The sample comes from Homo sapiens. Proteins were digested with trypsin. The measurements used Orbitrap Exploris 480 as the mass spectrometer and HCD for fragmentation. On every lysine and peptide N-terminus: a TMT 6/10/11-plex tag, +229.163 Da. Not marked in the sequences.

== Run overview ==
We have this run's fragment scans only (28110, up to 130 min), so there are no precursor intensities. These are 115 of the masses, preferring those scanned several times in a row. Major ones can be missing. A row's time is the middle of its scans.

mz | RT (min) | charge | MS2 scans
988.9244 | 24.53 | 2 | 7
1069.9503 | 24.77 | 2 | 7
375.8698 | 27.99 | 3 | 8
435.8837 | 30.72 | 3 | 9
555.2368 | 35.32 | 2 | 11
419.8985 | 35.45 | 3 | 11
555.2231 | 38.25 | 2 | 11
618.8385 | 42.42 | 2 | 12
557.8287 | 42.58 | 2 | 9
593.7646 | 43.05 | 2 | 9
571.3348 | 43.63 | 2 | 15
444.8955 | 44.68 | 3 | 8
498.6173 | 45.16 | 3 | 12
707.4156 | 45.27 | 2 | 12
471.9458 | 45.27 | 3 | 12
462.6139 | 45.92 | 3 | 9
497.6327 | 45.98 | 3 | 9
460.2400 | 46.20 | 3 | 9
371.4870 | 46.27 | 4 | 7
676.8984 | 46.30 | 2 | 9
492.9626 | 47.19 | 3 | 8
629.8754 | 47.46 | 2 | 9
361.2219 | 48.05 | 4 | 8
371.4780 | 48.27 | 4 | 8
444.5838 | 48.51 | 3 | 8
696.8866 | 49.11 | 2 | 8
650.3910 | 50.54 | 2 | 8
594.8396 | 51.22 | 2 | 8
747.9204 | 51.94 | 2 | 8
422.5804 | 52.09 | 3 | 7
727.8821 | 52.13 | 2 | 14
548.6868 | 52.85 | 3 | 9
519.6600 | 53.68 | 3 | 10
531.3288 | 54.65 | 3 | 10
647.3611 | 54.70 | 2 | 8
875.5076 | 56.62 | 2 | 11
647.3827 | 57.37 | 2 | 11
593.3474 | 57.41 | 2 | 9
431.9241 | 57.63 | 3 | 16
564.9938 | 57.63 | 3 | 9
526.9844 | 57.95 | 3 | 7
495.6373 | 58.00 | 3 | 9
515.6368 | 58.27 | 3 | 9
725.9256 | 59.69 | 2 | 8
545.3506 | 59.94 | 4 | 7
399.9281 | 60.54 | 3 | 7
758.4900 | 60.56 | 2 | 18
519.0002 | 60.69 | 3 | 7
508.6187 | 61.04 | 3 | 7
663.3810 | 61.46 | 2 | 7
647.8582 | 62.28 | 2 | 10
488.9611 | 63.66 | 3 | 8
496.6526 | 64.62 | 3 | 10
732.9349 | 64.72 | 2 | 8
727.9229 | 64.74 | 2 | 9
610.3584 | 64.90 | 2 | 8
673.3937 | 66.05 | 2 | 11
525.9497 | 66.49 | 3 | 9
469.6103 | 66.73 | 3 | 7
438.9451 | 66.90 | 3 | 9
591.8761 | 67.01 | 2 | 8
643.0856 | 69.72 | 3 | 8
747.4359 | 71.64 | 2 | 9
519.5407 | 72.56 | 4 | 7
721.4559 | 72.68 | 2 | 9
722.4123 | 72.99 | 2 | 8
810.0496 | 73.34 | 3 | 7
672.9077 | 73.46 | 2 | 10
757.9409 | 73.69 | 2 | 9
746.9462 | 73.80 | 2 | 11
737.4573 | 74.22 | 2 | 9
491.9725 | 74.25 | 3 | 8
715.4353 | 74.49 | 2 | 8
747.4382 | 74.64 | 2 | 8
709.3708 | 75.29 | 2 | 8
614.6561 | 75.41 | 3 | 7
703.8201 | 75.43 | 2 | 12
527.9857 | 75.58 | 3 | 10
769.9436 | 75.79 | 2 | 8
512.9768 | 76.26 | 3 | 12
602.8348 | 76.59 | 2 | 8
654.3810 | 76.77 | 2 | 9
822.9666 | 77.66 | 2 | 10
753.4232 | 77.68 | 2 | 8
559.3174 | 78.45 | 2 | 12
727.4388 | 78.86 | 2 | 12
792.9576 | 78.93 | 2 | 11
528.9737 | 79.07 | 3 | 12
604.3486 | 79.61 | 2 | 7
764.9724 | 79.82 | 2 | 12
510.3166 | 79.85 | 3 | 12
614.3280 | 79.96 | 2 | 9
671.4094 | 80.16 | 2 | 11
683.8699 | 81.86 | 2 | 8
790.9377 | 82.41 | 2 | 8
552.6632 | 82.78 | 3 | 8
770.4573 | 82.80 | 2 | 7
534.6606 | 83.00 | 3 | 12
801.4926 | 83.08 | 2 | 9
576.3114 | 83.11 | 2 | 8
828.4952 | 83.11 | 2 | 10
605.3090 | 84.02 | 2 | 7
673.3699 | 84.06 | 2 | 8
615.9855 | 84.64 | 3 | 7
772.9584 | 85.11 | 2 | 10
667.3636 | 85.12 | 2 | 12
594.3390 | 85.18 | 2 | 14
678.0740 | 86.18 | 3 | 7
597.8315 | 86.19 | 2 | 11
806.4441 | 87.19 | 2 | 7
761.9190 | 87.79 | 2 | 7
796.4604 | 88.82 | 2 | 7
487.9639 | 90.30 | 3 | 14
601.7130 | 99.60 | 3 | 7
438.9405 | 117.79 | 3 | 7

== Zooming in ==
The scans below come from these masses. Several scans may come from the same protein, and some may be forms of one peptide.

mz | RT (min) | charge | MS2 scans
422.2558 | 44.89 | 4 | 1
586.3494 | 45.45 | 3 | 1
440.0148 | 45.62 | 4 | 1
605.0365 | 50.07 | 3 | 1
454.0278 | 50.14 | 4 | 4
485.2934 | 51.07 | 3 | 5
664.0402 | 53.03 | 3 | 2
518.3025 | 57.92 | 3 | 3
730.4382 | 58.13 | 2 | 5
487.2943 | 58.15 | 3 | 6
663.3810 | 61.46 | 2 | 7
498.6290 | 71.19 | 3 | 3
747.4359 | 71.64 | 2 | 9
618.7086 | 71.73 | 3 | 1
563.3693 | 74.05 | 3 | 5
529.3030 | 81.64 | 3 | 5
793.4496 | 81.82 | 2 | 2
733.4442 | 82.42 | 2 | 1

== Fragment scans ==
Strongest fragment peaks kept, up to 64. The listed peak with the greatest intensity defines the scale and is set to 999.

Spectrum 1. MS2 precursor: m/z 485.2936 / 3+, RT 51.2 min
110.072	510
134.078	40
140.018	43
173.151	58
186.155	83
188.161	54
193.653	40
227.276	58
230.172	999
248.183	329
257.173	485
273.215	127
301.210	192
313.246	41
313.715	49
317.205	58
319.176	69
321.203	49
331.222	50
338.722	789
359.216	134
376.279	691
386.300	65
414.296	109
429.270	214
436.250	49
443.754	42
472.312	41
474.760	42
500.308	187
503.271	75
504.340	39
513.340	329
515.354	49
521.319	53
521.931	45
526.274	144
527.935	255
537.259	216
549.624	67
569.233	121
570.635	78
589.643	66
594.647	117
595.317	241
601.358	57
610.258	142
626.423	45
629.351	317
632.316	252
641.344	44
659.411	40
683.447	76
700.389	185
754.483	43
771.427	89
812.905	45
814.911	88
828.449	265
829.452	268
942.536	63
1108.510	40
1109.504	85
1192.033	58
Peptide: AQAEAAGLHK
Reliability: confident
Alternatives: -
Peak identities:
110.072	510	H immonium
134.078	40	?
140.018	43	?
173.151	58	?
186.155	83	?
188.161	54	?
193.653	40	?
227.276	58	?
230.172	999	intact tag
248.183	329	?
257.173	485	y2^2
273.215	127	a1
301.210	192	b1
313.246	41	?
313.715	49	y3^2
317.205	58	?
319.176	69	?
321.203	49	?
331.222	50	?
338.722	789	?
359.216	134	?
376.279	691	y1
386.300	65	?
414.296	109	?
429.270	214	b2
436.250	49	?
443.754	42	?
472.312	41	a3
474.760	42	?
500.308	187	b3
503.271	75	?
504.340	39	?
513.340	329	y2
515.354	49	?
521.319	53	?
521.931	45	?
526.274	144	?
527.935	255	?
537.259	216	?
549.624	67	?
569.233	121	?
570.635	78	?
589.643	66	?
594.647	117	?
595.317	241	?
601.358	57	a4
610.258	142	?
626.423	45	y3
629.351	317	b4
632.316	252	?
641.344	44	?
659.411	40	?
683.447	76	y4
700.389	185	b5
754.483	43	y5
771.427	89	b6
812.905	45	?
814.911	88	?
828.449	265	b7
829.452	268	b7 iso1
942.536	63	?
1108.510	40	?
1109.504	85	?
1192.033	58	?

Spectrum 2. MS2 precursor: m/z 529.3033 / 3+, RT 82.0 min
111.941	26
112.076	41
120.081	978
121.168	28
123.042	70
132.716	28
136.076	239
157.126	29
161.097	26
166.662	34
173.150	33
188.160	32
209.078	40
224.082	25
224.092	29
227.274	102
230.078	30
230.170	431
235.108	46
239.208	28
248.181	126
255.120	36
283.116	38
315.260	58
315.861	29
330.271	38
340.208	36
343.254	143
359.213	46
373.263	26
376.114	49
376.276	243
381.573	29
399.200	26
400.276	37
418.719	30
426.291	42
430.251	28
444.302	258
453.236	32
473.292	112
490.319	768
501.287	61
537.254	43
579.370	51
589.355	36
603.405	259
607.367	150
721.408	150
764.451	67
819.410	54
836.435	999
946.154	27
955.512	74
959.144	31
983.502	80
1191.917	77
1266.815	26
Peptide: LTYNDFINK
Reliability: confident
Alternatives: -
Peak identities:
111.941	26	?
112.076	41	?
120.081	978	F immonium
121.168	28	?
123.042	70	?
132.716	28	?
136.076	239	Y immonium
157.126	29	?
161.097	26	?
166.662	34	?
173.150	33	?
188.160	32	?
209.078	40	?
224.082	25	?
224.092	29	?
227.274	102	?
230.078	30	int. ND
230.170	431	intact tag
235.108	46	?
239.208	28	?
248.181	126	?
255.120	36	?
283.116	38	?
315.260	58	a1
315.861	29	?
330.271	38	?
340.208	36	?
343.254	143	b1
359.213	46	?
373.263	26	?
376.114	49	?
376.276	243	y1
381.573	29	?
399.200	26	?
400.276	37	?
418.719	30	?
426.291	42	b2-H2O
430.251	28	?
444.302	258	b2
453.236	32	?
473.292	112	y2-NH3
490.319	768	y2
501.287	61	?
537.254	43	?
579.370	51	a3
589.355	36	b3-H2O
603.405	259	y3
607.367	150	b3
721.408	150	b4
764.451	67	?
819.410	54	b5-NH3
836.435	999	b5
946.154	27	?
955.512	74	a6
959.144	31	?
983.502	80	b6
1191.917	77	?
1266.815	26	?

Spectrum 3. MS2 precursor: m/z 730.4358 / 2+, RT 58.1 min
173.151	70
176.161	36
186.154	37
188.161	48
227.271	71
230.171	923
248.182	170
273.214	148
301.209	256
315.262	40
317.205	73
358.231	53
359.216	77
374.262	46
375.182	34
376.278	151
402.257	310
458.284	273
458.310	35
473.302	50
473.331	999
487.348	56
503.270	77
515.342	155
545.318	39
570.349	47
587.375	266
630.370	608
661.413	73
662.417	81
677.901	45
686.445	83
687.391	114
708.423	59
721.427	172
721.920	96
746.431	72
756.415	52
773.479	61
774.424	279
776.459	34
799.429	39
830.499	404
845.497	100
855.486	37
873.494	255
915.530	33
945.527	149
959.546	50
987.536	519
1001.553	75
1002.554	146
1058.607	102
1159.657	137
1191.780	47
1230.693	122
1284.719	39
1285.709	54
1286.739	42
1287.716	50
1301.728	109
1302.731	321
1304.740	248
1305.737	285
Peptide: ATIDGSVNPK
Reliability: confident
Alternatives: -
Peak identities:
173.151	70	?
176.161	36	?
186.154	37	?
188.161	48	?
227.271	71	?
230.171	923	intact tag
248.182	170	?
273.214	148	a1
301.209	256	b1
315.262	40	?
317.205	73	?
358.231	53	?
359.216	77	?
374.262	46	a2
375.182	34	?
376.278	151	y1
402.257	310	b2
458.284	273	?
458.310	35	?
473.302	50	?
473.331	999	y2
487.348	56	a3
503.270	77	?
515.342	155	b3
545.318	39	?
570.349	47	y3-NH3
587.375	266	y3
630.370	608	b4
661.413	73	?
662.417	81	?
677.901	45	?
686.445	83	y4
687.391	114	b5
708.423	59	?
721.427	172	p-H2O^2
721.920	96	p-NH3^2
746.431	72	a6
756.415	52	b6-H2O
773.479	61	y5
774.424	279	b6
776.459	34	?
799.429	39	?
830.499	404	y6
845.497	100	a7
855.486	37	b7-H2O
873.494	255	b7
915.530	33	?
945.527	149	y7
959.546	50	a8
987.536	519	b8
1001.553	75	?
1002.554	146	?
1058.607	102	y8
1159.657	137	y9
1191.780	47	?
1230.693	122	?
1284.719	39	?
1285.709	54	?
1286.739	42	?
1287.716	50	?
1301.728	109	?
1302.731	321	?
1304.740	248	?
1305.737	285	?

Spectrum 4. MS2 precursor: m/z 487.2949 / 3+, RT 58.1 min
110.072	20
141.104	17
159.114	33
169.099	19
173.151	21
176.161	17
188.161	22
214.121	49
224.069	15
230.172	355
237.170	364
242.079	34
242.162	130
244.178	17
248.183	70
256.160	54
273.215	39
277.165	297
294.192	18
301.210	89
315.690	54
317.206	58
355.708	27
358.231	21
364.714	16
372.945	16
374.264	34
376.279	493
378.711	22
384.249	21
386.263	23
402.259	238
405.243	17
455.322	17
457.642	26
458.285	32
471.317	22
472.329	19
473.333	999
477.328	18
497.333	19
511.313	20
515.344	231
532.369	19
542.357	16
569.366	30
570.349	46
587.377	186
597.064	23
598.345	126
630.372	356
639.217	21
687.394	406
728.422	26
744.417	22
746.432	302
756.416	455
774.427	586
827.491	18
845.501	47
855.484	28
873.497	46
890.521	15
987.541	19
The same neutral mass as scan 3, in a different charge state and at about the same time. Shared peaks include that scan's b4, b5, b6, b7, b8, y1, y2 and y3.
Peptide: ATIDGSVNPK
Reliability: confident
Alternatives: -
Peak identities:
110.072	20	?
141.104	17	?
159.114	33	?
169.099	19	?
173.151	21	?
176.161	17	?
188.161	22	?
214.121	49	int. VN
224.069	15	?
230.172	355	intact tag
237.170	364	y2^2
242.079	34	?
242.162	130	?
244.178	17	?
248.183	70	?
256.160	54	?
273.215	39	a1
277.165	297	?
294.192	18	y3^2
301.210	89	b1
315.690	54	?
317.206	58	?
355.708	27	?
358.231	21	?
364.714	16	?
372.945	16	?
374.264	34	a2
376.279	493	y1
378.711	22	?
384.249	21	b2-H2O
386.263	23	?
402.259	238	b2
405.243	17	?
455.322	17	y2-H2O
457.642	26	?
458.285	32	?
471.317	22	?
472.329	19	?
473.333	999	y2
477.328	18	?
497.333	19	b3-H2O
511.313	20	?
515.344	231	b3
532.369	19	?
542.357	16	?
569.366	30	y3-H2O
570.349	46	y3-NH3
587.377	186	y3
597.064	23	?
598.345	126	?
630.372	356	b4
639.217	21	?
687.394	406	b5
728.422	26	?
744.417	22	?
746.432	302	a6
756.416	455	b6-H2O
774.427	586	b6
827.491	18	?
845.501	47	a7
855.484	28	b7-H2O
873.497	46	b7
890.521	15	?
987.541	19	b8

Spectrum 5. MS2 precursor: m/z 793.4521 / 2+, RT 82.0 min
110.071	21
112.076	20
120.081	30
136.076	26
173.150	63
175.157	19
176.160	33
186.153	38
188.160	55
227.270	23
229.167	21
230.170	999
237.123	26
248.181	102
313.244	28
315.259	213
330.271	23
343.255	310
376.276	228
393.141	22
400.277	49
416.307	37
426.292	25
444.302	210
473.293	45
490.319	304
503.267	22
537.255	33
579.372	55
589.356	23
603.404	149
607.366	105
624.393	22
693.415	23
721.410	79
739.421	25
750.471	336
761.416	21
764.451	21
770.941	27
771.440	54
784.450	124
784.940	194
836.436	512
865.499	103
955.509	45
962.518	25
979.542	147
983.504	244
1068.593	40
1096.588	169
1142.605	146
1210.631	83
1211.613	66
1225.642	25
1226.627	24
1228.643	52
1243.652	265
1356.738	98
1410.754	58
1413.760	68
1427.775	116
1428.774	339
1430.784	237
The same neutral mass as scan 2, at another charge and at about the same time. The peaks in common include that scan's b2, b3, b4, b5, b6, y1, y2 and y3.
Peptide: LTYNDFINK
Reliability: confident
Alternatives: -
Peak identities:
110.071	21	?
112.076	20	?
120.081	30	F immonium
136.076	26	Y immonium
173.150	63	?
175.157	19	?
176.160	33	?
186.153	38	?
188.160	55	?
227.270	23	?
229.167	21	?
230.170	999	intact tag
237.123	26	?
248.181	102	?
313.244	28	?
315.259	213	a1
330.271	23	?
343.255	310	b1
376.276	228	y1
393.141	22	int. YND
400.277	49	?
416.307	37	a2
426.292	25	b2-H2O
444.302	210	b2
473.293	45	y2-NH3
490.319	304	y2
503.267	22	?
537.255	33	?
579.372	55	a3
589.356	23	b3-H2O
603.404	149	y3
607.366	105	b3
624.393	22	?
693.415	23	a4
721.410	79	b4
739.421	25	?
750.471	336	y4
761.416	21	?
764.451	21	?
770.941	27	?
771.440	54	?
784.450	124	p-H2O^2
784.940	194	p-NH3^2
836.436	512	b5
865.499	103	y5
955.509	45	a6
962.518	25	y6-NH3
979.542	147	y6
983.504	244	b6
1068.593	40	a7
1096.588	169	b7
1142.605	146	y7
1210.631	83	b8
1211.613	66	?
1225.642	25	y8-H2O
1226.627	24	y8-NH3
1228.643	52	?
1243.652	265	y8
1356.738	98	?
1410.754	58	?
1413.760	68	?
1427.775	116	?
1428.774	339	?
1430.784	237	?

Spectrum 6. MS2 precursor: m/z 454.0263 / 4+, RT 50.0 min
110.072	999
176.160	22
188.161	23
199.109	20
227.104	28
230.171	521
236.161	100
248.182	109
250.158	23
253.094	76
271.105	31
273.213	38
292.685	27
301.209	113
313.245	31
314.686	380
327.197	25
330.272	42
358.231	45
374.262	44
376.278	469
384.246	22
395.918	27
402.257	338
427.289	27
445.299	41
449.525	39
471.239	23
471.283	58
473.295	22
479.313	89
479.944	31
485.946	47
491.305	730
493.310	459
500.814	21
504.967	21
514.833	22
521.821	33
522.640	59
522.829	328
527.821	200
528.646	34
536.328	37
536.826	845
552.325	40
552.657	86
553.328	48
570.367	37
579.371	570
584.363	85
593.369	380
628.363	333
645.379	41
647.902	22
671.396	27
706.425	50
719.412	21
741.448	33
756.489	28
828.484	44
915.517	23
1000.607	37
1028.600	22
Peptide: ATPEKSLHDK
Reliability: confident
Alternatives: -
Peak identities:
110.072	999	H immonium
176.160	22	?
188.161	23	?
199.109	20	int. TP
227.104	28	int. PE
230.171	521	intact tag
236.161	100	?
248.182	109	?
250.158	23	?
253.094	76	int. HD
271.105	31	?
273.213	38	a1
292.685	27	?
301.209	113	b1
313.245	31	?
314.686	380	y3^2
327.197	25	?
330.272	42	?
358.231	45	?
374.262	44	a2
376.278	469	y1
384.246	22	b2-H2O
395.918	27	y6^3
402.257	338	b2
427.289	27	int. KS-H2O
445.299	41	int. KS
449.525	39	p-H2O^4
471.239	23	?
471.283	58	y8^3
473.295	22	y2-H2O
479.313	89	?
479.944	31	b9^3
485.946	47	?
491.305	730	y2
493.310	459	b5^2
500.814	21	?
504.967	21	y9^3
514.833	22	?
521.821	33	?
522.640	59	?
522.829	328	?
527.821	200	b6-H2O^2
528.646	34	?
536.328	37	?
536.826	845	b6^2
552.325	40	?
552.657	86	?
553.328	48	?
570.367	37	?
579.371	570	?
584.363	85	b7-H2O^2
593.369	380	b7^2
628.363	333	y3
645.379	41	?
647.902	22	?
671.396	27	int. PEKS
706.425	50	y8^2
719.412	21	b9^2
741.448	33	y4
756.489	28	?
828.484	44	y5
915.517	23	?
1000.607	37	?
1028.600	22	?

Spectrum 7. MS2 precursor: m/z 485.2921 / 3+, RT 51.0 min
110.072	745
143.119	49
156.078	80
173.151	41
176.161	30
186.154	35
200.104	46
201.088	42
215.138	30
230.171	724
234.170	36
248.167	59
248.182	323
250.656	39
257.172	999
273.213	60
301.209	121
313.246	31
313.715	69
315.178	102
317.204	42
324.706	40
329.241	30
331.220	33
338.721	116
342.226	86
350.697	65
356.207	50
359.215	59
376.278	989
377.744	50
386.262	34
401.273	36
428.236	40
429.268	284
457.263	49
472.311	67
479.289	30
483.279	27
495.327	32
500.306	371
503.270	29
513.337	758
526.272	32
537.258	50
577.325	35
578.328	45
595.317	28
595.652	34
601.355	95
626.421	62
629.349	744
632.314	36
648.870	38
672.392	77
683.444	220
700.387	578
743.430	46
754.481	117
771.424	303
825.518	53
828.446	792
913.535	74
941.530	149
Same precursor as scan 1 and at about the same time. Recurring here: that scan's b7, y1, y2, y2^2, y3, y3^2, y4 and y5.
Peptide: AQAEAAGLHK
Reliability: confident
Alternatives: -
Peak identities:
110.072	745	H immonium
143.119	49	?
156.078	80	?
173.151	41	?
176.161	30	?
186.154	35	?
200.104	46	int. QA
201.088	42	int. AE
215.138	30	?
230.171	724	intact tag
234.170	36	?
248.167	59	?
248.182	323	?
250.656	39	?
257.172	999	y2^2
273.213	60	a1
301.209	121	b1
313.246	31	?
313.715	69	y3^2
315.178	102	?
317.204	42	?
324.706	40	?
329.241	30	?
331.220	33	?
338.721	116	?
342.226	86	y4^2
350.697	65	?
356.207	50	?
359.215	59	?
376.278	989	y1
377.744	50	y5^2
386.262	34	?
401.273	36	a2
428.236	40	?
429.268	284	b2
457.263	49	?
472.311	67	a3
479.289	30	p-H2O^3
483.279	27	b3-NH3
495.327	32	y2-H2O
500.306	371	b3
503.270	29	?
513.337	758	y2
526.272	32	?
537.258	50	?
577.325	35	?
578.328	45	?
595.317	28	?
595.652	34	?
601.355	95	a4
626.421	62	y3
629.349	744	b4
632.314	36	?
648.870	38	?
672.392	77	a5
683.444	220	y4
700.387	578	b5
743.430	46	a6
754.481	117	y5
771.424	303	b6
825.518	53	y6
828.446	792	b7
913.535	74	a8
941.530	149	b8

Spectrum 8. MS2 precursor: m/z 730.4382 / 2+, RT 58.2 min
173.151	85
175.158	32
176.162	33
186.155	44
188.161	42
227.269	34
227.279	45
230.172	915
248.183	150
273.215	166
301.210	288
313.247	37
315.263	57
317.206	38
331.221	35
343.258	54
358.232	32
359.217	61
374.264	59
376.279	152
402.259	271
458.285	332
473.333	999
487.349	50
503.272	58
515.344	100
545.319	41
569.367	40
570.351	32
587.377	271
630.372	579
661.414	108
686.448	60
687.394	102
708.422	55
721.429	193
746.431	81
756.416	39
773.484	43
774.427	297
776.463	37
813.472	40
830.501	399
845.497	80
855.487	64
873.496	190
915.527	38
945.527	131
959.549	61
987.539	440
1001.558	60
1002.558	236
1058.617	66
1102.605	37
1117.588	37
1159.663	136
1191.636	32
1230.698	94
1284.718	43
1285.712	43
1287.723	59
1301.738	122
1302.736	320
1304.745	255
The same neutral mass as scan 4, at another charge and at about the same time. The peaks in common include scan 4's b4, b5, b6, b7, b8, y1, y2 and y3.
Peptide: ATIDGSVNPK
Reliability: confident
Alternatives: -
Peak identities:
173.151	85	?
175.158	32	?
176.162	33	?
186.155	44	?
188.161	42	?
227.269	34	?
227.279	45	?
230.172	915	intact tag
248.183	150	?
273.215	166	a1
301.210	288	b1
313.247	37	?
315.263	57	?
317.206	38	?
331.221	35	?
343.258	54	?
358.232	32	?
359.217	61	?
374.264	59	a2
376.279	152	y1
402.259	271	b2
458.285	332	?
473.333	999	y2
487.349	50	a3
503.272	58	?
515.344	100	b3
545.319	41	?
569.367	40	y3-H2O
570.351	32	y3-NH3
587.377	271	y3
630.372	579	b4
661.414	108	?
686.448	60	y4
687.394	102	b5
708.422	55	?
721.429	193	p-H2O^2
746.431	81	a6
756.416	39	b6-H2O
773.484	43	y5
774.427	297	b6
776.463	37	?
813.472	40	y6-NH3
830.501	399	y6
845.497	80	a7
855.487	64	b7-H2O
873.496	190	b7
915.527	38	?
945.527	131	y7
959.549	61	a8
987.539	440	b8
1001.558	60	?
1002.558	236	?
1058.617	66	y8
1102.605	37	?
1117.588	37	?
1159.663	136	y9
1191.636	32	?
1230.698	94	?
1284.718	43	?
1285.712	43	?
1287.723	59	?
1301.738	122	?
1302.736	320	?
1304.745	255	?

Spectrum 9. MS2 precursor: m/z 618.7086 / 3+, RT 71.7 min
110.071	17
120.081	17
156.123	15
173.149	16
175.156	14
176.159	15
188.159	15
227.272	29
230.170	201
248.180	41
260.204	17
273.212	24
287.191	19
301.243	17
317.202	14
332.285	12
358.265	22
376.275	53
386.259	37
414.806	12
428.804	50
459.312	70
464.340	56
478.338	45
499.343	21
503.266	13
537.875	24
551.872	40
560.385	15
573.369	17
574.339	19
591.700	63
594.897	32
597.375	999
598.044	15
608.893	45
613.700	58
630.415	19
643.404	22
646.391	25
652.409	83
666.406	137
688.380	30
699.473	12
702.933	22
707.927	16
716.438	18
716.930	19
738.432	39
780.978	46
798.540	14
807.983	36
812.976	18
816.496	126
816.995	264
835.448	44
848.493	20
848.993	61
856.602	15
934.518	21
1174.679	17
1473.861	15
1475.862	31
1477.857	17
Peptide: GVIKVFNDM(ox)K
Reliability: probable
Alternatives: -
Peak identities:
110.071	17	?
120.081	17	F immonium
156.123	15	?
173.149	16	?
175.156	14	?
176.159	15	?
188.159	15	?
227.272	29	?
230.170	201	intact tag
248.180	41	?
260.204	17	?
273.212	24	?
287.191	19	b1
301.243	17	?
317.202	14	?
332.285	12	?
358.265	22	a2
376.275	53	y1
386.259	37	b2
414.806	12	?
428.804	50	b4^2
459.312	70	y2-CH4SO
464.340	56	?
478.338	45	b5^2
499.343	21	b3
503.266	13	?
537.875	24	?
551.872	40	b6^2
560.385	15	?
573.369	17	?
574.339	19	y3-CH4SO
591.700	63	?
594.897	32	?
597.375	999	p-CH4SO^3
598.044	15	?
608.893	45	b7^2
613.700	58	?
630.415	19	?
643.404	22	?
646.391	25	?
652.409	83	?
666.406	137	b8^2
688.380	30	y4-CH4SO
699.473	12	?
702.933	22	?
707.927	16	?
716.438	18	?
716.930	19	?
738.432	39	?
780.978	46	?
798.540	14	?
807.983	36	?
812.976	18	?
816.496	126	?
816.995	264	?
835.448	44	y5-CH4SO
848.493	20	?
848.993	61	?
856.602	15	b4
934.518	21	y6-CH4SO
1174.679	17	?
1473.861	15	?
1475.862	31	?
1477.857	17	?

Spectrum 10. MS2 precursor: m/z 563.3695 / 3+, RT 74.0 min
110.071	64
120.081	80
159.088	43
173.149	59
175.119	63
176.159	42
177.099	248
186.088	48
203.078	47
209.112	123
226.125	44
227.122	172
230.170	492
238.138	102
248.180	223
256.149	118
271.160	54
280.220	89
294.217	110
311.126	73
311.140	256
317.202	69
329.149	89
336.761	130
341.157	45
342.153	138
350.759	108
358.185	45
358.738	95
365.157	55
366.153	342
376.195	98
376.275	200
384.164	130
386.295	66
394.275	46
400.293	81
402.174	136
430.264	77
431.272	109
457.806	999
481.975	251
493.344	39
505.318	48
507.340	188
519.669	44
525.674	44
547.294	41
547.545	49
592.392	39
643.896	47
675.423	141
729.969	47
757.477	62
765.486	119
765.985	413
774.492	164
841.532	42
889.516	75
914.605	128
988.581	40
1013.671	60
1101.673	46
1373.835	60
Peptide: KIVDVIGEK
Reliability: confident
Alternatives: -
Peak identities:
110.071	64	?
120.081	80	?
159.088	43	?
173.149	59	?
175.119	63	?
176.159	42	?
177.099	248	?
186.088	48	?
203.078	47	?
209.112	123	?
226.125	44	?
227.122	172	?
230.170	492	intact tag
238.138	102	?
248.180	223	?
256.149	118	?
271.160	54	?
280.220	89	?
294.217	110	b1^2
311.126	73	?
311.140	256	?
317.202	69	?
329.149	89	?
336.761	130	?
341.157	45	?
342.153	138	?
350.759	108	b2^2
358.185	45	?
358.738	95	?
365.157	55	?
366.153	342	?
376.195	98	?
376.275	200	y1
384.164	130	?
386.295	66	?
394.275	46	?
400.293	81	b3^2
402.174	136	?
430.264	77	?
431.272	109	?
457.806	999	b4^2
481.975	251	?
493.344	39	?
505.318	48	y2
507.340	188	b5^2
519.669	44	?
525.674	44	?
547.294	41	?
547.545	49	?
592.392	39	b7^2
643.896	47	?
675.423	141	y4
729.969	47	?
757.477	62	?
765.486	119	?
765.985	413	?
774.492	164	y5
841.532	42	?
889.516	75	y6
914.605	128	b4
988.581	40	y7
1013.671	60	b5
1101.673	46	y8
1373.835	60	?

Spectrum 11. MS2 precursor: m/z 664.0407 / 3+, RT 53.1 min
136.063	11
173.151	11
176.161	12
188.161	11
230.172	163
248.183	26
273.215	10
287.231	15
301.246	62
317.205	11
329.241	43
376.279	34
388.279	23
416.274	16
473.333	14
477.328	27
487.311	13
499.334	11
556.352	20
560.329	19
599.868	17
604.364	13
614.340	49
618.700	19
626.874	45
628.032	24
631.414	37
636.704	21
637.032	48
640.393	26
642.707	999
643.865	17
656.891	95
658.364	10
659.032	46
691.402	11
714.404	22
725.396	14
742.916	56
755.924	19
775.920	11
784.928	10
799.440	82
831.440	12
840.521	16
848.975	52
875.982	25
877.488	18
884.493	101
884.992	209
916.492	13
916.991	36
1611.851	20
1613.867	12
Peptide: VSM(ox)DNSNKYTK
Reliability: confident
Alternatives: -
Peak identities:
136.063	11	?
173.151	11	?
176.161	12	?
188.161	11	?
230.172	163	intact tag
248.183	26	?
273.215	10	?
287.231	15	?
301.246	62	a1
317.205	11	?
329.241	43	b1
376.279	34	y1
388.279	23	a2
416.274	16	b2
473.333	14	?
477.328	27	y2
487.311	13	?
499.334	11	y4^2
556.352	20	y5^2
560.329	19	?
599.868	17	y6^2
604.364	13	?
614.340	49	b4-CH4SO
618.700	19	?
626.874	45	?
628.032	24	?
631.414	37	?
636.704	21	?
637.032	48	?
640.393	26	y3
642.707	999	p-CH4SO^3
643.865	17	?
656.891	95	y7^2
658.364	10	p-NH3^3
659.032	46	?
691.402	11	?
714.404	22	y8^2
725.396	14	?
742.916	56	?
755.924	19	?
775.920	11	?
784.928	10	?
799.440	82	y10-CH4SO^2
831.440	12	y10^2
840.521	16	?
848.975	52	?
875.982	25	?
877.488	18	?
884.493	101	?
884.992	209	?
916.492	13	?
916.991	36	?
1611.851	20	?
1613.867	12	?

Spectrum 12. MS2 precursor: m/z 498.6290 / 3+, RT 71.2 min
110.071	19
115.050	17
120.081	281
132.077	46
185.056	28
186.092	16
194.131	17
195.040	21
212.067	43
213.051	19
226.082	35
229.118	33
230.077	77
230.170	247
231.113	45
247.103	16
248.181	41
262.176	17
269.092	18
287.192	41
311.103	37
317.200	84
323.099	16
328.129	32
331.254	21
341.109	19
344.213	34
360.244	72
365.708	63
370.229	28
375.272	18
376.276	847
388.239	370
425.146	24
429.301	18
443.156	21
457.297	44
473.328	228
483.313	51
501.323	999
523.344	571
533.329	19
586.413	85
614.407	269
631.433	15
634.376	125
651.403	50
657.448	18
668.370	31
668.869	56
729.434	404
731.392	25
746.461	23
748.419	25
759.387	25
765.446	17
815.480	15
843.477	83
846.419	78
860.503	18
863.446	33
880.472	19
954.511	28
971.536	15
Peptide: GTLIDNQFK
Reliability: confident
Alternatives: -
Peak identities:
110.071	19	?
115.050	17	?
120.081	281	F immonium
132.077	46	?
185.056	28	?
186.092	16	?
194.131	17	?
195.040	21	?
212.067	43	?
213.051	19	?
226.082	35	?
229.118	33	int. ID
230.077	77	int. DN
230.170	247	intact tag
231.113	45	?
247.103	16	?
248.181	41	?
262.176	17	y2^2
269.092	18	?
287.192	41	b1
311.103	37	?
317.200	84	?
323.099	16	?
328.129	32	?
331.254	21	?
341.109	19	?
344.213	34	?
360.244	72	a2
365.708	63	?
370.229	28	b2-H2O
375.272	18	?
376.276	847	y1
388.239	370	b2
425.146	24	?
429.301	18	?
443.156	21	?
457.297	44	?
473.328	228	a3
483.313	51	b3-H2O
501.323	999	b3
523.344	571	y2
533.329	19	?
586.413	85	a4
614.407	269	b4
631.433	15	?
634.376	125	y3-NH3
651.403	50	y3
657.448	18	?
668.370	31	?
668.869	56	?
729.434	404	b5
731.392	25	?
746.461	23	?
748.419	25	y4-NH3
759.387	25	?
765.446	17	y4
815.480	15	a6
843.477	83	b6
846.419	78	?
860.503	18	?
863.446	33	y5-NH3
880.472	19	y5
954.511	28	b7-NH3
971.536	15	b7

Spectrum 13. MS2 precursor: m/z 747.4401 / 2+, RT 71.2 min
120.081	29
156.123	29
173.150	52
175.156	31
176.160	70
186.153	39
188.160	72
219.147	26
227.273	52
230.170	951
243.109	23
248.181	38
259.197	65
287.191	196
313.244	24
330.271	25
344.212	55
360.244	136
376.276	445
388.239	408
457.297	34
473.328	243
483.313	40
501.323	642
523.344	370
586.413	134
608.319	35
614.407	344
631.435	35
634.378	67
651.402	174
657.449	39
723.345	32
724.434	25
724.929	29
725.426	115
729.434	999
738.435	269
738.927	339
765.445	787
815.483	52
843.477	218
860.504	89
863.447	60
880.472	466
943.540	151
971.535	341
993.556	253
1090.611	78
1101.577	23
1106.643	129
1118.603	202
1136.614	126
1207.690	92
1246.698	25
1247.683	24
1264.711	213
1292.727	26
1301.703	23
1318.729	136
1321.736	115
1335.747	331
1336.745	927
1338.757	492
The same neutral mass as scan 12, at another charge and at about the same time. The peaks in common include that scan's b5, b6, b7, y1, y2, y3, y4 and y5.
Peptide: GTLIDNQFK
Reliability: confident
Alternatives: -
Peak identities:
120.081	29	F immonium
156.123	29	?
173.150	52	?
175.156	31	?
176.160	70	?
186.153	39	?
188.160	72	?
219.147	26	?
227.273	52	?
230.170	951	intact tag
243.109	23	int. NQ
248.181	38	?
259.197	65	a1
287.191	196	b1
313.244	24	?
330.271	25	?
344.212	55	?
360.244	136	a2
376.276	445	y1
388.239	408	b2
457.297	34	?
473.328	243	a3
483.313	40	b3-H2O
501.323	642	b3
523.344	370	y2
586.413	134	a4
608.319	35	?
614.407	344	b4
631.435	35	?
634.378	67	y3-NH3
651.402	174	y3
657.449	39	?
723.345	32	?
724.434	25	?
724.929	29	?
725.426	115	?
729.434	999	b5
738.435	269	p-H2O^2
738.927	339	p-NH3^2
765.445	787	y4
815.483	52	a6
843.477	218	b6
860.504	89	?
863.447	60	y5-NH3
880.472	466	y5
943.540	151	a7
971.535	341	b7
993.556	253	y6
1090.611	78	a8
1101.577	23	b8-NH3
1106.643	129	y7
1118.603	202	b8
1136.614	126	?
1207.690	92	y8
1246.698	25	?
1247.683	24	?
1264.711	213	?
1292.727	26	?
1301.703	23	?
1318.729	136	?
1321.736	115	?
1335.747	331	?
1336.745	927	?
1338.757	492	?

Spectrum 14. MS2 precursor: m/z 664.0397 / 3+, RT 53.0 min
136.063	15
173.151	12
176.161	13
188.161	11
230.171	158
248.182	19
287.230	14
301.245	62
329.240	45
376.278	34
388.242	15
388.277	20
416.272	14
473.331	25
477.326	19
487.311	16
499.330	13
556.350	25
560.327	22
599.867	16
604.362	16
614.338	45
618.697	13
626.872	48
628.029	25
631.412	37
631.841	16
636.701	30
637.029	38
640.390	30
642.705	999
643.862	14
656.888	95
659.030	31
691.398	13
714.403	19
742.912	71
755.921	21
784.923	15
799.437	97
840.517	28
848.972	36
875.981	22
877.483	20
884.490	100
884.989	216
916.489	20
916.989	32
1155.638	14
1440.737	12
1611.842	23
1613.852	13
The same precursor as scan 11 and at about the same time. The peaks in common include that scan's y1, y2, y3, y4^2, y5^2, y6^2, y7^2 and y8^2.
Peptide: VSM(ox)DNSNKYTK
Reliability: probable
Alternatives: -
Peak identities:
136.063	15	?
173.151	12	?
176.161	13	?
188.161	11	?
230.171	158	intact tag
248.182	19	?
287.230	14	?
301.245	62	a1
329.240	45	b1
376.278	34	y1
388.242	15	?
388.277	20	a2
416.272	14	b2
473.331	25	?
477.326	19	y2
487.311	16	?
499.330	13	y4^2
556.350	25	y5^2
560.327	22	?
599.867	16	y6^2
604.362	16	?
614.338	45	b4-CH4SO
618.697	13	?
626.872	48	?
628.029	25	?
631.412	37	?
631.841	16	?
636.701	30	?
637.029	38	?
640.390	30	y3
642.705	999	p-CH4SO^3
643.862	14	?
656.888	95	y7^2
659.030	31	?
691.398	13	?
714.403	19	y8^2
742.912	71	?
755.921	21	?
784.923	15	?
799.437	97	?
840.517	28	?
848.972	36	?
875.981	22	?
877.483	20	?
884.490	100	?
884.989	216	?
916.489	20	?
916.989	32	?
1155.638	14	?
1440.737	12	?
1611.842	23	?
1613.852	13	?

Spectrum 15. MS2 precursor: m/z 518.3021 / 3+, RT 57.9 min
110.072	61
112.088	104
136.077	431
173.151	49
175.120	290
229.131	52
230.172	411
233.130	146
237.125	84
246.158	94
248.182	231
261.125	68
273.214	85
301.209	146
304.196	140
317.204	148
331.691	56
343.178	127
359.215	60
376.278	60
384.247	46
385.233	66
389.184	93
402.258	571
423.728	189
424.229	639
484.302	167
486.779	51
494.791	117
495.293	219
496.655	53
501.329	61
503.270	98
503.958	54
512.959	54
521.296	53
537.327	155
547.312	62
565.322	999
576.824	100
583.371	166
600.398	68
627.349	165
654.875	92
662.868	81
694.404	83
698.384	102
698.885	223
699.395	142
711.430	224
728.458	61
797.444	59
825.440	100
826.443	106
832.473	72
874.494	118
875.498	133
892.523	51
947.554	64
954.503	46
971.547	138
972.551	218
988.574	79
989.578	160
Peptide: ATYPYQVVRAR
Reliability: confident
Alternatives: -
Peak identities:
110.072	61	?
112.088	104	R-NH3 immonium
136.077	431	Y immonium
173.151	49	?
175.120	290	y1
229.131	52	y2-NH3
230.172	411	intact tag
233.130	146	int. YP-CO
237.125	84	?
246.158	94	y2
248.182	231	?
261.125	68	int. YP
273.214	85	a1
301.209	146	b1
304.196	140	?
317.204	148	?
331.691	56	?
343.178	127	?
359.215	60	?
376.278	60	?
384.247	46	b2-H2O
385.233	66	y3-NH3
389.184	93	int. PYQ
402.258	571	b2
423.728	189	?
424.229	639	?
484.302	167	y4-NH3
486.779	51	?
494.791	117	y8^2
495.293	219	?
496.655	53	?
501.329	61	y4
503.270	98	?
503.958	54	?
512.959	54	?
521.296	53	?
537.327	155	a3
547.312	62	b3-H2O
565.322	999	b3
576.824	100	?
583.371	166	y5-NH3
600.398	68	y5
627.349	165	?
654.875	92	?
662.868	81	?
694.404	83	?
698.384	102	?
698.885	223	?
699.395	142	?
711.430	224	y6-NH3
728.458	61	y6
797.444	59	a5
825.440	100	b5
826.443	106	b5 iso1
832.473	72	?
874.494	118	y7-NH3
875.498	133	?
892.523	51	?
947.554	64	?
954.503	46	?
971.547	138	y8-NH3
972.551	218	?
988.574	79	y8
989.578	160	?

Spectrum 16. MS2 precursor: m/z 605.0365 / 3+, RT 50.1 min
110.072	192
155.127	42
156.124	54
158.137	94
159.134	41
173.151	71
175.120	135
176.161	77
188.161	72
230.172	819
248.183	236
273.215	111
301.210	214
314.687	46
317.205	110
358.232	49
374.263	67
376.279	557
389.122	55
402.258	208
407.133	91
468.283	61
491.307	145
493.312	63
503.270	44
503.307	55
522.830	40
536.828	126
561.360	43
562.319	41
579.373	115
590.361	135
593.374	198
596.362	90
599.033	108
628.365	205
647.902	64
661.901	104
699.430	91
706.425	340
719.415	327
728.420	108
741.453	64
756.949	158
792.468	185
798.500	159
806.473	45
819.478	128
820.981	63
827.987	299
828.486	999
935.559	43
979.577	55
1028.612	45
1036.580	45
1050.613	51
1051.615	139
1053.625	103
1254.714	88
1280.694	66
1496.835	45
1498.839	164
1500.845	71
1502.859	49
The same neutral mass as scan 6, at another charge and at about the same time. Recurring here: that scan's b9^2, y1, y2, y3, y3^2, y4, y5 and y8^2.
Peptide: ATPEKSLHDK
Reliability: confident
Alternatives: -
Peak identities:
110.072	192	H immonium
155.127	42	?
156.124	54	?
158.137	94	?
159.134	41	?
173.151	71	?
175.120	135	?
176.161	77	?
188.161	72	?
230.172	819	intact tag
248.183	236	?
273.215	111	a1
301.210	214	b1
314.687	46	y3^2
317.205	110	?
358.232	49	?
374.263	67	a2
376.279	557	y1
389.122	55	?
402.258	208	b2
407.133	91	?
468.283	61	?
491.307	145	y2
493.312	63	b5^2
503.270	44	?
503.307	55	?
522.830	40	?
536.828	126	b6^2
561.360	43	?
562.319	41	?
579.373	115	?
590.361	135	?
593.374	198	b7^2
596.362	90	?
599.033	108	p-H2O^3
628.365	205	y3
647.902	64	?
661.901	104	b8^2
699.430	91	?
706.425	340	y8^2
719.415	327	b9^2
728.420	108	?
741.453	64	y4
756.949	158	y9^2
792.468	185	?
798.500	159	?
806.473	45	?
819.478	128	?
820.981	63	?
827.987	299	?
828.486	999	y5
935.559	43	?
979.577	55	?
1028.612	45	?
1036.580	45	?
1050.613	51	?
1051.615	139	?
1053.625	103	?
1254.714	88	?
1280.694	66	?
1496.835	45	?
1498.839	164	?
1500.845	71	?
1502.859	49	?

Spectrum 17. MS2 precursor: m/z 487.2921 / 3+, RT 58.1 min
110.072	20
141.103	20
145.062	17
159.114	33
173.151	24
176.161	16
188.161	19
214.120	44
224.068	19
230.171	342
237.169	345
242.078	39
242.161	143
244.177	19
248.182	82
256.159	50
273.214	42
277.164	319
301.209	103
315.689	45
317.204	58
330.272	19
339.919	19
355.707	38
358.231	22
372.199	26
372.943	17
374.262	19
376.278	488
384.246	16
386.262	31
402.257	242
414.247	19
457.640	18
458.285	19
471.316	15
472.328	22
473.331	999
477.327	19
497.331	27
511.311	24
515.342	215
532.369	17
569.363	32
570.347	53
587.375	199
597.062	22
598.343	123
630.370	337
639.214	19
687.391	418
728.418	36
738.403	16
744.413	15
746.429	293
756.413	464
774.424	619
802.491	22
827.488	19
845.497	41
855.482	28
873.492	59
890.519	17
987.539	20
The same neutral mass as scan 3, in a different charge state and at about the same time. Recurring here: scan 3's b4, b5, b6, b7, b8, y1, y2 and y3.
Peptide: ATIDGSVNPK
Reliability: confident
Alternatives: -
Peak identities:
110.072	20	?
141.103	20	?
145.062	17	int. GS
159.114	33	?
173.151	24	?
176.161	16	?
188.161	19	?
214.120	44	int. VN
224.068	19	?
230.171	342	intact tag
237.169	345	y2^2
242.078	39	?
242.161	143	?
244.177	19	?
248.182	82	?
256.159	50	?
273.214	42	a1
277.164	319	?
301.209	103	b1
315.689	45	?
317.204	58	?
330.272	19	?
339.919	19	?
355.707	38	?
358.231	22	?
372.199	26	?
372.943	17	?
374.262	19	a2
376.278	488	y1
384.246	16	b2-H2O
386.262	31	?
402.257	242	b2
414.247	19	?
457.640	18	?
458.285	19	?
471.316	15	?
472.328	22	?
473.331	999	y2
477.327	19	?
497.331	27	b3-H2O
511.311	24	?
515.342	215	b3
532.369	17	?
569.363	32	y3-H2O
570.347	53	y3-NH3
587.375	199	y3
597.062	22	?
598.343	123	?
630.370	337	b4
639.214	19	?
687.391	418	b5
728.418	36	?
738.403	16	?
744.413	15	?
746.429	293	a6
756.413	464	b6-H2O
774.424	619	b6
802.491	22	?
827.488	19	?
845.497	41	a7
855.482	28	b7-H2O
873.492	59	b7
890.519	17	?
987.539	20	b8

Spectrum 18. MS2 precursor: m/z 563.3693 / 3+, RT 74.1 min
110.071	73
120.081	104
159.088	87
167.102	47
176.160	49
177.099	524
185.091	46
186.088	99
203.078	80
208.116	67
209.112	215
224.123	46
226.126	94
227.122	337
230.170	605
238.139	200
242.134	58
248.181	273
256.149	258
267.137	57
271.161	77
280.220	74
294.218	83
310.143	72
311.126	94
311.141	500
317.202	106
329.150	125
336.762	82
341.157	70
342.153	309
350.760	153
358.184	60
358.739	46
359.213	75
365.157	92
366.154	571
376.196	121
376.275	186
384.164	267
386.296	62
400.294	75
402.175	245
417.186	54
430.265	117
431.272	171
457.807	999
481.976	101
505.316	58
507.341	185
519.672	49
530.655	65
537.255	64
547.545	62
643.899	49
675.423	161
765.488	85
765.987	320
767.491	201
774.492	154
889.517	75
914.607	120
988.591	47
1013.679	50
The same precursor as scan 10 and at about the same time. The peaks in common include scan 10's b5, b5^2, y1, y2, y4, y5, y6 and y7.
Peptide: KIVDVIGEK
Reliability: confident
Alternatives: -
Peak identities:
110.071	73	?
120.081	104	?
159.088	87	?
167.102	47	?
176.160	49	?
177.099	524	?
185.091	46	?
186.088	99	?
203.078	80	?
208.116	67	?
209.112	215	?
224.123	46	?
226.126	94	?
227.122	337	?
230.170	605	intact tag
238.139	200	?
242.134	58	?
248.181	273	?
256.149	258	?
267.137	57	?
271.161	77	?
280.220	74	?
294.218	83	b1^2
310.143	72	?
311.126	94	?
311.141	500	?
317.202	106	?
329.150	125	?
336.762	82	?
341.157	70	?
342.153	309	?
350.760	153	b2^2
358.184	60	?
358.739	46	?
359.213	75	?
365.157	92	?
366.154	571	?
376.196	121	?
376.275	186	y1
384.164	267	?
386.296	62	?
400.294	75	b3^2
402.175	245	?
417.186	54	?
430.265	117	?
431.272	171	?
457.807	999	b4^2
481.976	101	?
505.316	58	y2
507.341	185	b5^2
519.672	49	?
530.655	65	?
537.255	64	?
547.545	62	?
643.899	49	?
675.423	161	y4
765.488	85	?
765.987	320	?
767.491	201	?
774.492	154	y5
889.517	75	y6
914.607	120	b4
988.591	47	y7
1013.679	50	b5

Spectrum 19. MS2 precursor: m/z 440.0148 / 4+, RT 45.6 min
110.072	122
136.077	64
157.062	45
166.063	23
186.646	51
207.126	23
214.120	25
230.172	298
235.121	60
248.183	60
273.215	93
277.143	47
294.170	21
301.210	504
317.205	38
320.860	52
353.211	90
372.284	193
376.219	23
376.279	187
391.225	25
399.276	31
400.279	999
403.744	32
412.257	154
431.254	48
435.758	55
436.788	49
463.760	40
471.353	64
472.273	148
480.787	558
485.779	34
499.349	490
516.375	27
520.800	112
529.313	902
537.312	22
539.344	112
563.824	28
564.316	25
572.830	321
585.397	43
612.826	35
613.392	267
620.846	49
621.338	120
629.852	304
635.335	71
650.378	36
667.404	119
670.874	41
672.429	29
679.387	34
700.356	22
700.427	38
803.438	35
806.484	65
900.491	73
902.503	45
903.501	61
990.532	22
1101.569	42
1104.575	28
Peptide: AVVNSPHRQYK
Reliability: confident
Alternatives: -
Peak identities:
110.072	122	H immonium
136.077	64	Y immonium
157.062	45	?
166.063	23	?
186.646	51	?
207.126	23	int. PH-CO
214.120	25	int. VN
230.172	298	intact tag
235.121	60	int. PH
248.183	60	?
273.215	93	a1
277.143	47	?
294.170	21	int. HR
301.210	504	b1
317.205	38	?
320.860	52	y5^3
353.211	90	y6^3
372.284	193	a2
376.219	23	?
376.279	187	y1
391.225	25	int. PHR
399.276	31	?
400.279	999	b2
403.744	32	y4-NH3^2
412.257	154	y4^2
431.254	48	?
435.758	55	p-NH3^4
436.788	49	?
463.760	40	?
471.353	64	a3
472.273	148	y5-NH3^2
480.787	558	y5^2
485.779	34	?
499.349	490	b3
516.375	27	?
520.800	112	y6-NH3^2
529.313	902	y6^2
537.312	22	b8-NH3^2
539.344	112	y2
563.824	28	y7-H2O^2
564.316	25	y7-NH3^2
572.830	321	y7^2
585.397	43	a4
612.826	35	?
613.392	267	b4
620.846	49	y8-H2O^2
621.338	120	y8-NH3^2
629.852	304	y8^2
635.335	71	?
650.378	36	y3-NH3
667.404	119	y3
670.874	41	y9-NH3^2
672.429	29	a5
679.387	34	y9^2
700.356	22	?
700.427	38	b5
803.438	35	?
806.484	65	y4-NH3
900.491	73	?
902.503	45	?
903.501	61	?
990.532	22	?
1101.569	42	?
1104.575	28	?

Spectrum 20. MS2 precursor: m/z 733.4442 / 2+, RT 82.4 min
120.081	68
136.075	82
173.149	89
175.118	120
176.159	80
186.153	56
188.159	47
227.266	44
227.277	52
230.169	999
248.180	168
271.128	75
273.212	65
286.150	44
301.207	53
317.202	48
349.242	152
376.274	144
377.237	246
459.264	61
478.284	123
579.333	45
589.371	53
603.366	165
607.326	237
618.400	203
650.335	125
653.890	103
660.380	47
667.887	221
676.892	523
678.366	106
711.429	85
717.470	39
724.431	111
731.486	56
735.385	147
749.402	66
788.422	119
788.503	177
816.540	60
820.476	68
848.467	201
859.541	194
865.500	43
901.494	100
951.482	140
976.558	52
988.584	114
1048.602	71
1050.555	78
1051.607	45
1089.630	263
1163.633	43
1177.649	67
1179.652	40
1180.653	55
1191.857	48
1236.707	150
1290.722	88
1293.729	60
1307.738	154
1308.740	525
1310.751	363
Peptide: unknown

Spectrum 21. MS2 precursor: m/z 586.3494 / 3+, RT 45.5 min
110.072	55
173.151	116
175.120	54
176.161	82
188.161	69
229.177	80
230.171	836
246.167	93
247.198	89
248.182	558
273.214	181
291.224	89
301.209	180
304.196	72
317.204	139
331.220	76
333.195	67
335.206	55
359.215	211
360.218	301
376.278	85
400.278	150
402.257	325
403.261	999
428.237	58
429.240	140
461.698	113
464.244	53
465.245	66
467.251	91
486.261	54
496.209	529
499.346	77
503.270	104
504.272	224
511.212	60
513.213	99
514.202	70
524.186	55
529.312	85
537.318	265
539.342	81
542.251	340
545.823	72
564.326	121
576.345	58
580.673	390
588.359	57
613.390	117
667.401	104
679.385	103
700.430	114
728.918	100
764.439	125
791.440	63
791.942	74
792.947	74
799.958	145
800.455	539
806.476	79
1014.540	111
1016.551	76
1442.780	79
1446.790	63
The same neutral mass as scan 19, at another charge and at about the same time. Shared peaks include scan 19's b2, b3, b4, y1, y2, y3, y6^2 and y9^2.
Peptide: AVVNSPHRQYK
Reliability: confident
Alternatives: -
Peak identities:
110.072	55	H immonium
173.151	116	?
175.120	54	?
176.161	82	?
188.161	69	?
229.177	80	?
230.171	836	intact tag
246.167	93	?
247.198	89	?
248.182	558	?
273.214	181	a1
291.224	89	?
301.209	180	b1
304.196	72	?
317.204	139	?
331.220	76	?
333.195	67	?
335.206	55	?
359.215	211	?
360.218	301	?
376.278	85	y1
400.278	150	b2
402.257	325	?
403.261	999	?
428.237	58	?
429.240	140	?
461.698	113	?
464.244	53	?
465.245	66	?
467.251	91	?
486.261	54	?
496.209	529	?
499.346	77	b3
503.270	104	?
504.272	224	?
511.212	60	?
513.213	99	?
514.202	70	?
524.186	55	?
529.312	85	y6^2
537.318	265	?
539.342	81	y2
542.251	340	?
545.823	72	b8^2
564.326	121	?
576.345	58	?
580.673	390	p-NH3^3
588.359	57	?
613.390	117	b4
667.401	104	y3
679.385	103	y9^2
700.430	114	?
728.918	100	y10^2
764.439	125	?
791.440	63	?
791.942	74	?
792.947	74	?
799.958	145	?
800.455	539	?
806.476	79	y4-NH3
1014.540	111	?
1016.551	76	?
1442.780	79	?
1446.790	63	?

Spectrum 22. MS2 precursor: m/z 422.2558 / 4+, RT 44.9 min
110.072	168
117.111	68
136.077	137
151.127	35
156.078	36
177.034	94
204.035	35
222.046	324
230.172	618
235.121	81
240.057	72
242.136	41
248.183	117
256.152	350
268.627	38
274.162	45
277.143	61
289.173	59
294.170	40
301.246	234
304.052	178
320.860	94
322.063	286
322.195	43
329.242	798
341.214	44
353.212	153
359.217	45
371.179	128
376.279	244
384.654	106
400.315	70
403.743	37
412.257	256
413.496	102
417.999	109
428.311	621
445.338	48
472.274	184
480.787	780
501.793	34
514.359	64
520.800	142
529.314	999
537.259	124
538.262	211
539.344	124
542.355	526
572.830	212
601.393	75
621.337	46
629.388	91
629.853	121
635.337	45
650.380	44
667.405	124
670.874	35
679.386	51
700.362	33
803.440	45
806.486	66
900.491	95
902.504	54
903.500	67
Relative to scan 21, the neutral mass is about 71.03 Da lighter. Shared peaks include that scan's y1, y2, y3, y6^2 and y9^2. Moved by the same mass: that scan's b2 to 329.242 (b1 here), b3 to 428.311 (b2 here), b4 to 542.355 (b3 here).
Peptide: VVNSPHRQYK
Reliability: confident
Alternatives: -
Peak identities:
110.072	168	H immonium
117.111	68	?
136.077	137	Y immonium
151.127	35	?
156.078	36	?
177.034	94	?
204.035	35	?
222.046	324	?
230.172	618	intact tag
235.121	81	int. PH
240.057	72	?
242.136	41	?
248.183	117	?
256.152	350	?
268.627	38	?
274.162	45	?
277.143	61	?
289.173	59	?
294.170	40	int. HR
301.246	234	a1
304.052	178	?
320.860	94	y5^3
322.063	286	?
322.195	43	?
329.242	798	b1
341.214	44	?
353.212	153	y6^3
359.217	45	?
371.179	128	?
376.279	244	y1
384.654	106	?
400.315	70	a2
403.743	37	y4-NH3^2
412.257	256	y4^2
413.496	102	?
417.999	109	p-NH3^4
428.311	621	b2
445.338	48	?
472.274	184	y5-NH3^2
480.787	780	y5^2
501.793	34	b7-NH3^2
514.359	64	a3
520.800	142	y6-NH3^2
529.314	999	y6^2
537.259	124	?
538.262	211	?
539.344	124	y2
542.355	526	b3
572.830	212	y7^2
601.393	75	a4
621.337	46	y8-NH3^2
629.388	91	b4
629.853	121	y8^2
635.337	45	?
650.380	44	y3-NH3
667.405	124	y3
670.874	35	y9-NH3^2
679.386	51	y9^2
700.362	33	?
803.440	45	?
806.486	66	y4-NH3
900.491	95	?
902.504	54	?
903.500	67	?

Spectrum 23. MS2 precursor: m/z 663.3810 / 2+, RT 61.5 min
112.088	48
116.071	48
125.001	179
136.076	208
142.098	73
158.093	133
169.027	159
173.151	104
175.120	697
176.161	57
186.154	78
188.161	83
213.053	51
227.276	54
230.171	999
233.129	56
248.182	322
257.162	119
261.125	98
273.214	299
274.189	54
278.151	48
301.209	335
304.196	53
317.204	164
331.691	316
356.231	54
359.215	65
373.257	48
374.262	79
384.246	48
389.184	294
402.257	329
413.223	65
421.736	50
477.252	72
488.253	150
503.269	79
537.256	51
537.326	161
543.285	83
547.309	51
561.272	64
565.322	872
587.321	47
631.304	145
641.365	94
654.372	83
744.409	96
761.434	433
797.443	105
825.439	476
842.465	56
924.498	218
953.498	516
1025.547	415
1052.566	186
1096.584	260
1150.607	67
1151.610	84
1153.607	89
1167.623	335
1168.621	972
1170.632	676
Compared with scan 15, the neutral mass is about 227.14 Da lighter. The peaks in common include that scan's b1, b2, b3, b5 and y1. Shifted by that mass: that scan's y4 to 274.189 (y2 here), y5 to 373.257 (y3 here), y8 to 761.434 (y6 here).
Peptide: ATYPYQVVR
Reliability: confident
Alternatives: -
Peak identities:
112.088	48	R-NH3 immonium
116.071	48	?
125.001	179	?
136.076	208	Y immonium
142.098	73	?
158.093	133	y1-NH3
169.027	159	?
173.151	104	?
175.120	697	y1
176.161	57	?
186.154	78	?
188.161	83	?
213.053	51	?
227.276	54	?
230.171	999	intact tag
233.129	56	int. YP-CO
248.182	322	?
257.162	119	y2-NH3
261.125	98	int. YP
273.214	299	a1
274.189	54	y2
278.151	48	?
301.209	335	b1
304.196	53	?
317.204	164	?
331.691	316	?
356.231	54	y3-NH3
359.215	65	?
373.257	48	y3
374.262	79	a2
384.246	48	b2-H2O
389.184	294	int. PYQ
402.257	329	b2
413.223	65	?
421.736	50	?
477.252	72	?
488.253	150	int. PYQV
503.269	79	?
537.256	51	?
537.326	161	a3
543.285	83	?
547.309	51	b3-H2O
561.272	64	?
565.322	872	b3
587.321	47	int. PYQVV
631.304	145	?
641.365	94	?
654.372	83	p-H2O^2
744.409	96	y6-NH3
761.434	433	y6
797.443	105	a5
825.439	476	b5
842.465	56	?
924.498	218	y7
953.498	516	b6
1025.547	415	y8
1052.566	186	b7
1096.584	260	?
1150.607	67	?
1151.610	84	?
1153.607	89	?
1167.623	335	?
1168.621	972	?
1170.632	676	?

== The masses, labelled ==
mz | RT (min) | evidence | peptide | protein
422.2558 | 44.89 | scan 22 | VVNSPHRQYK | SLC25A32
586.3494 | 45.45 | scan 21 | AVVNSPHRQYK | SLC25A32
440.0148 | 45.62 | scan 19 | AVVNSPHRQYK | SLC25A32
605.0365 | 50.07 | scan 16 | ATPEKSLHDK | TOP2B
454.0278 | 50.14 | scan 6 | ATPEKSLHDK | TOP2B
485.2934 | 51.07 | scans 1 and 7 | AQAEAAGLHK | TOP2B
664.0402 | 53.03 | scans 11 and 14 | VSM(ox)DNSNKYTK | FOXO3
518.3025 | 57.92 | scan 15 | ATYPYQVVRAR | SLC25A32
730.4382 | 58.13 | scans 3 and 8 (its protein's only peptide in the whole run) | ATIDGSVNPK | TTF2 (rests on one peptide)
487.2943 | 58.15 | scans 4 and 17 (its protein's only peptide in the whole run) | ATIDGSVNPK | TTF2 (rests on one peptide)
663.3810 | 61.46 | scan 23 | ATYPYQVVR | SLC25A32
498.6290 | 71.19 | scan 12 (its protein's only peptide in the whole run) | GTLIDNQFK | STEEP1 (rests on one peptide)
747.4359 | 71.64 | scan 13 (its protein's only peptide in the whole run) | GTLIDNQFK | STEEP1 (rests on one peptide)
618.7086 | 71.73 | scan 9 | GVIKVFNDM(ox)K | CFL1
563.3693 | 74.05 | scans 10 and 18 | KIVDVIGEK | PRKAR2A
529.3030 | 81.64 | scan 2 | LTYNDFINK | TOP2B (or a close relative)
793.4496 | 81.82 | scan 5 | LTYNDFINK | TOP2B (or a close relative)
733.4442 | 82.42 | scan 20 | unknown | -

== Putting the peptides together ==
- Scans 1, 2, 5, 6, 7 and 16: 3 peptides of DNA topoisomerase 2-beta (TOP2B, Q02880). These scans cover residues 714-722, 999-1008 and 1430-1439 of its 1626 residues. 1 of the peptides could also come from a close relative.
- Scans 15, 19, 21, 22 and 23: 4 peptides of Solute carrier family 25 member 32 (SLC25A32, Q9H2D1). These scans cover residues 154-164 and 241-251 of its 315 residues.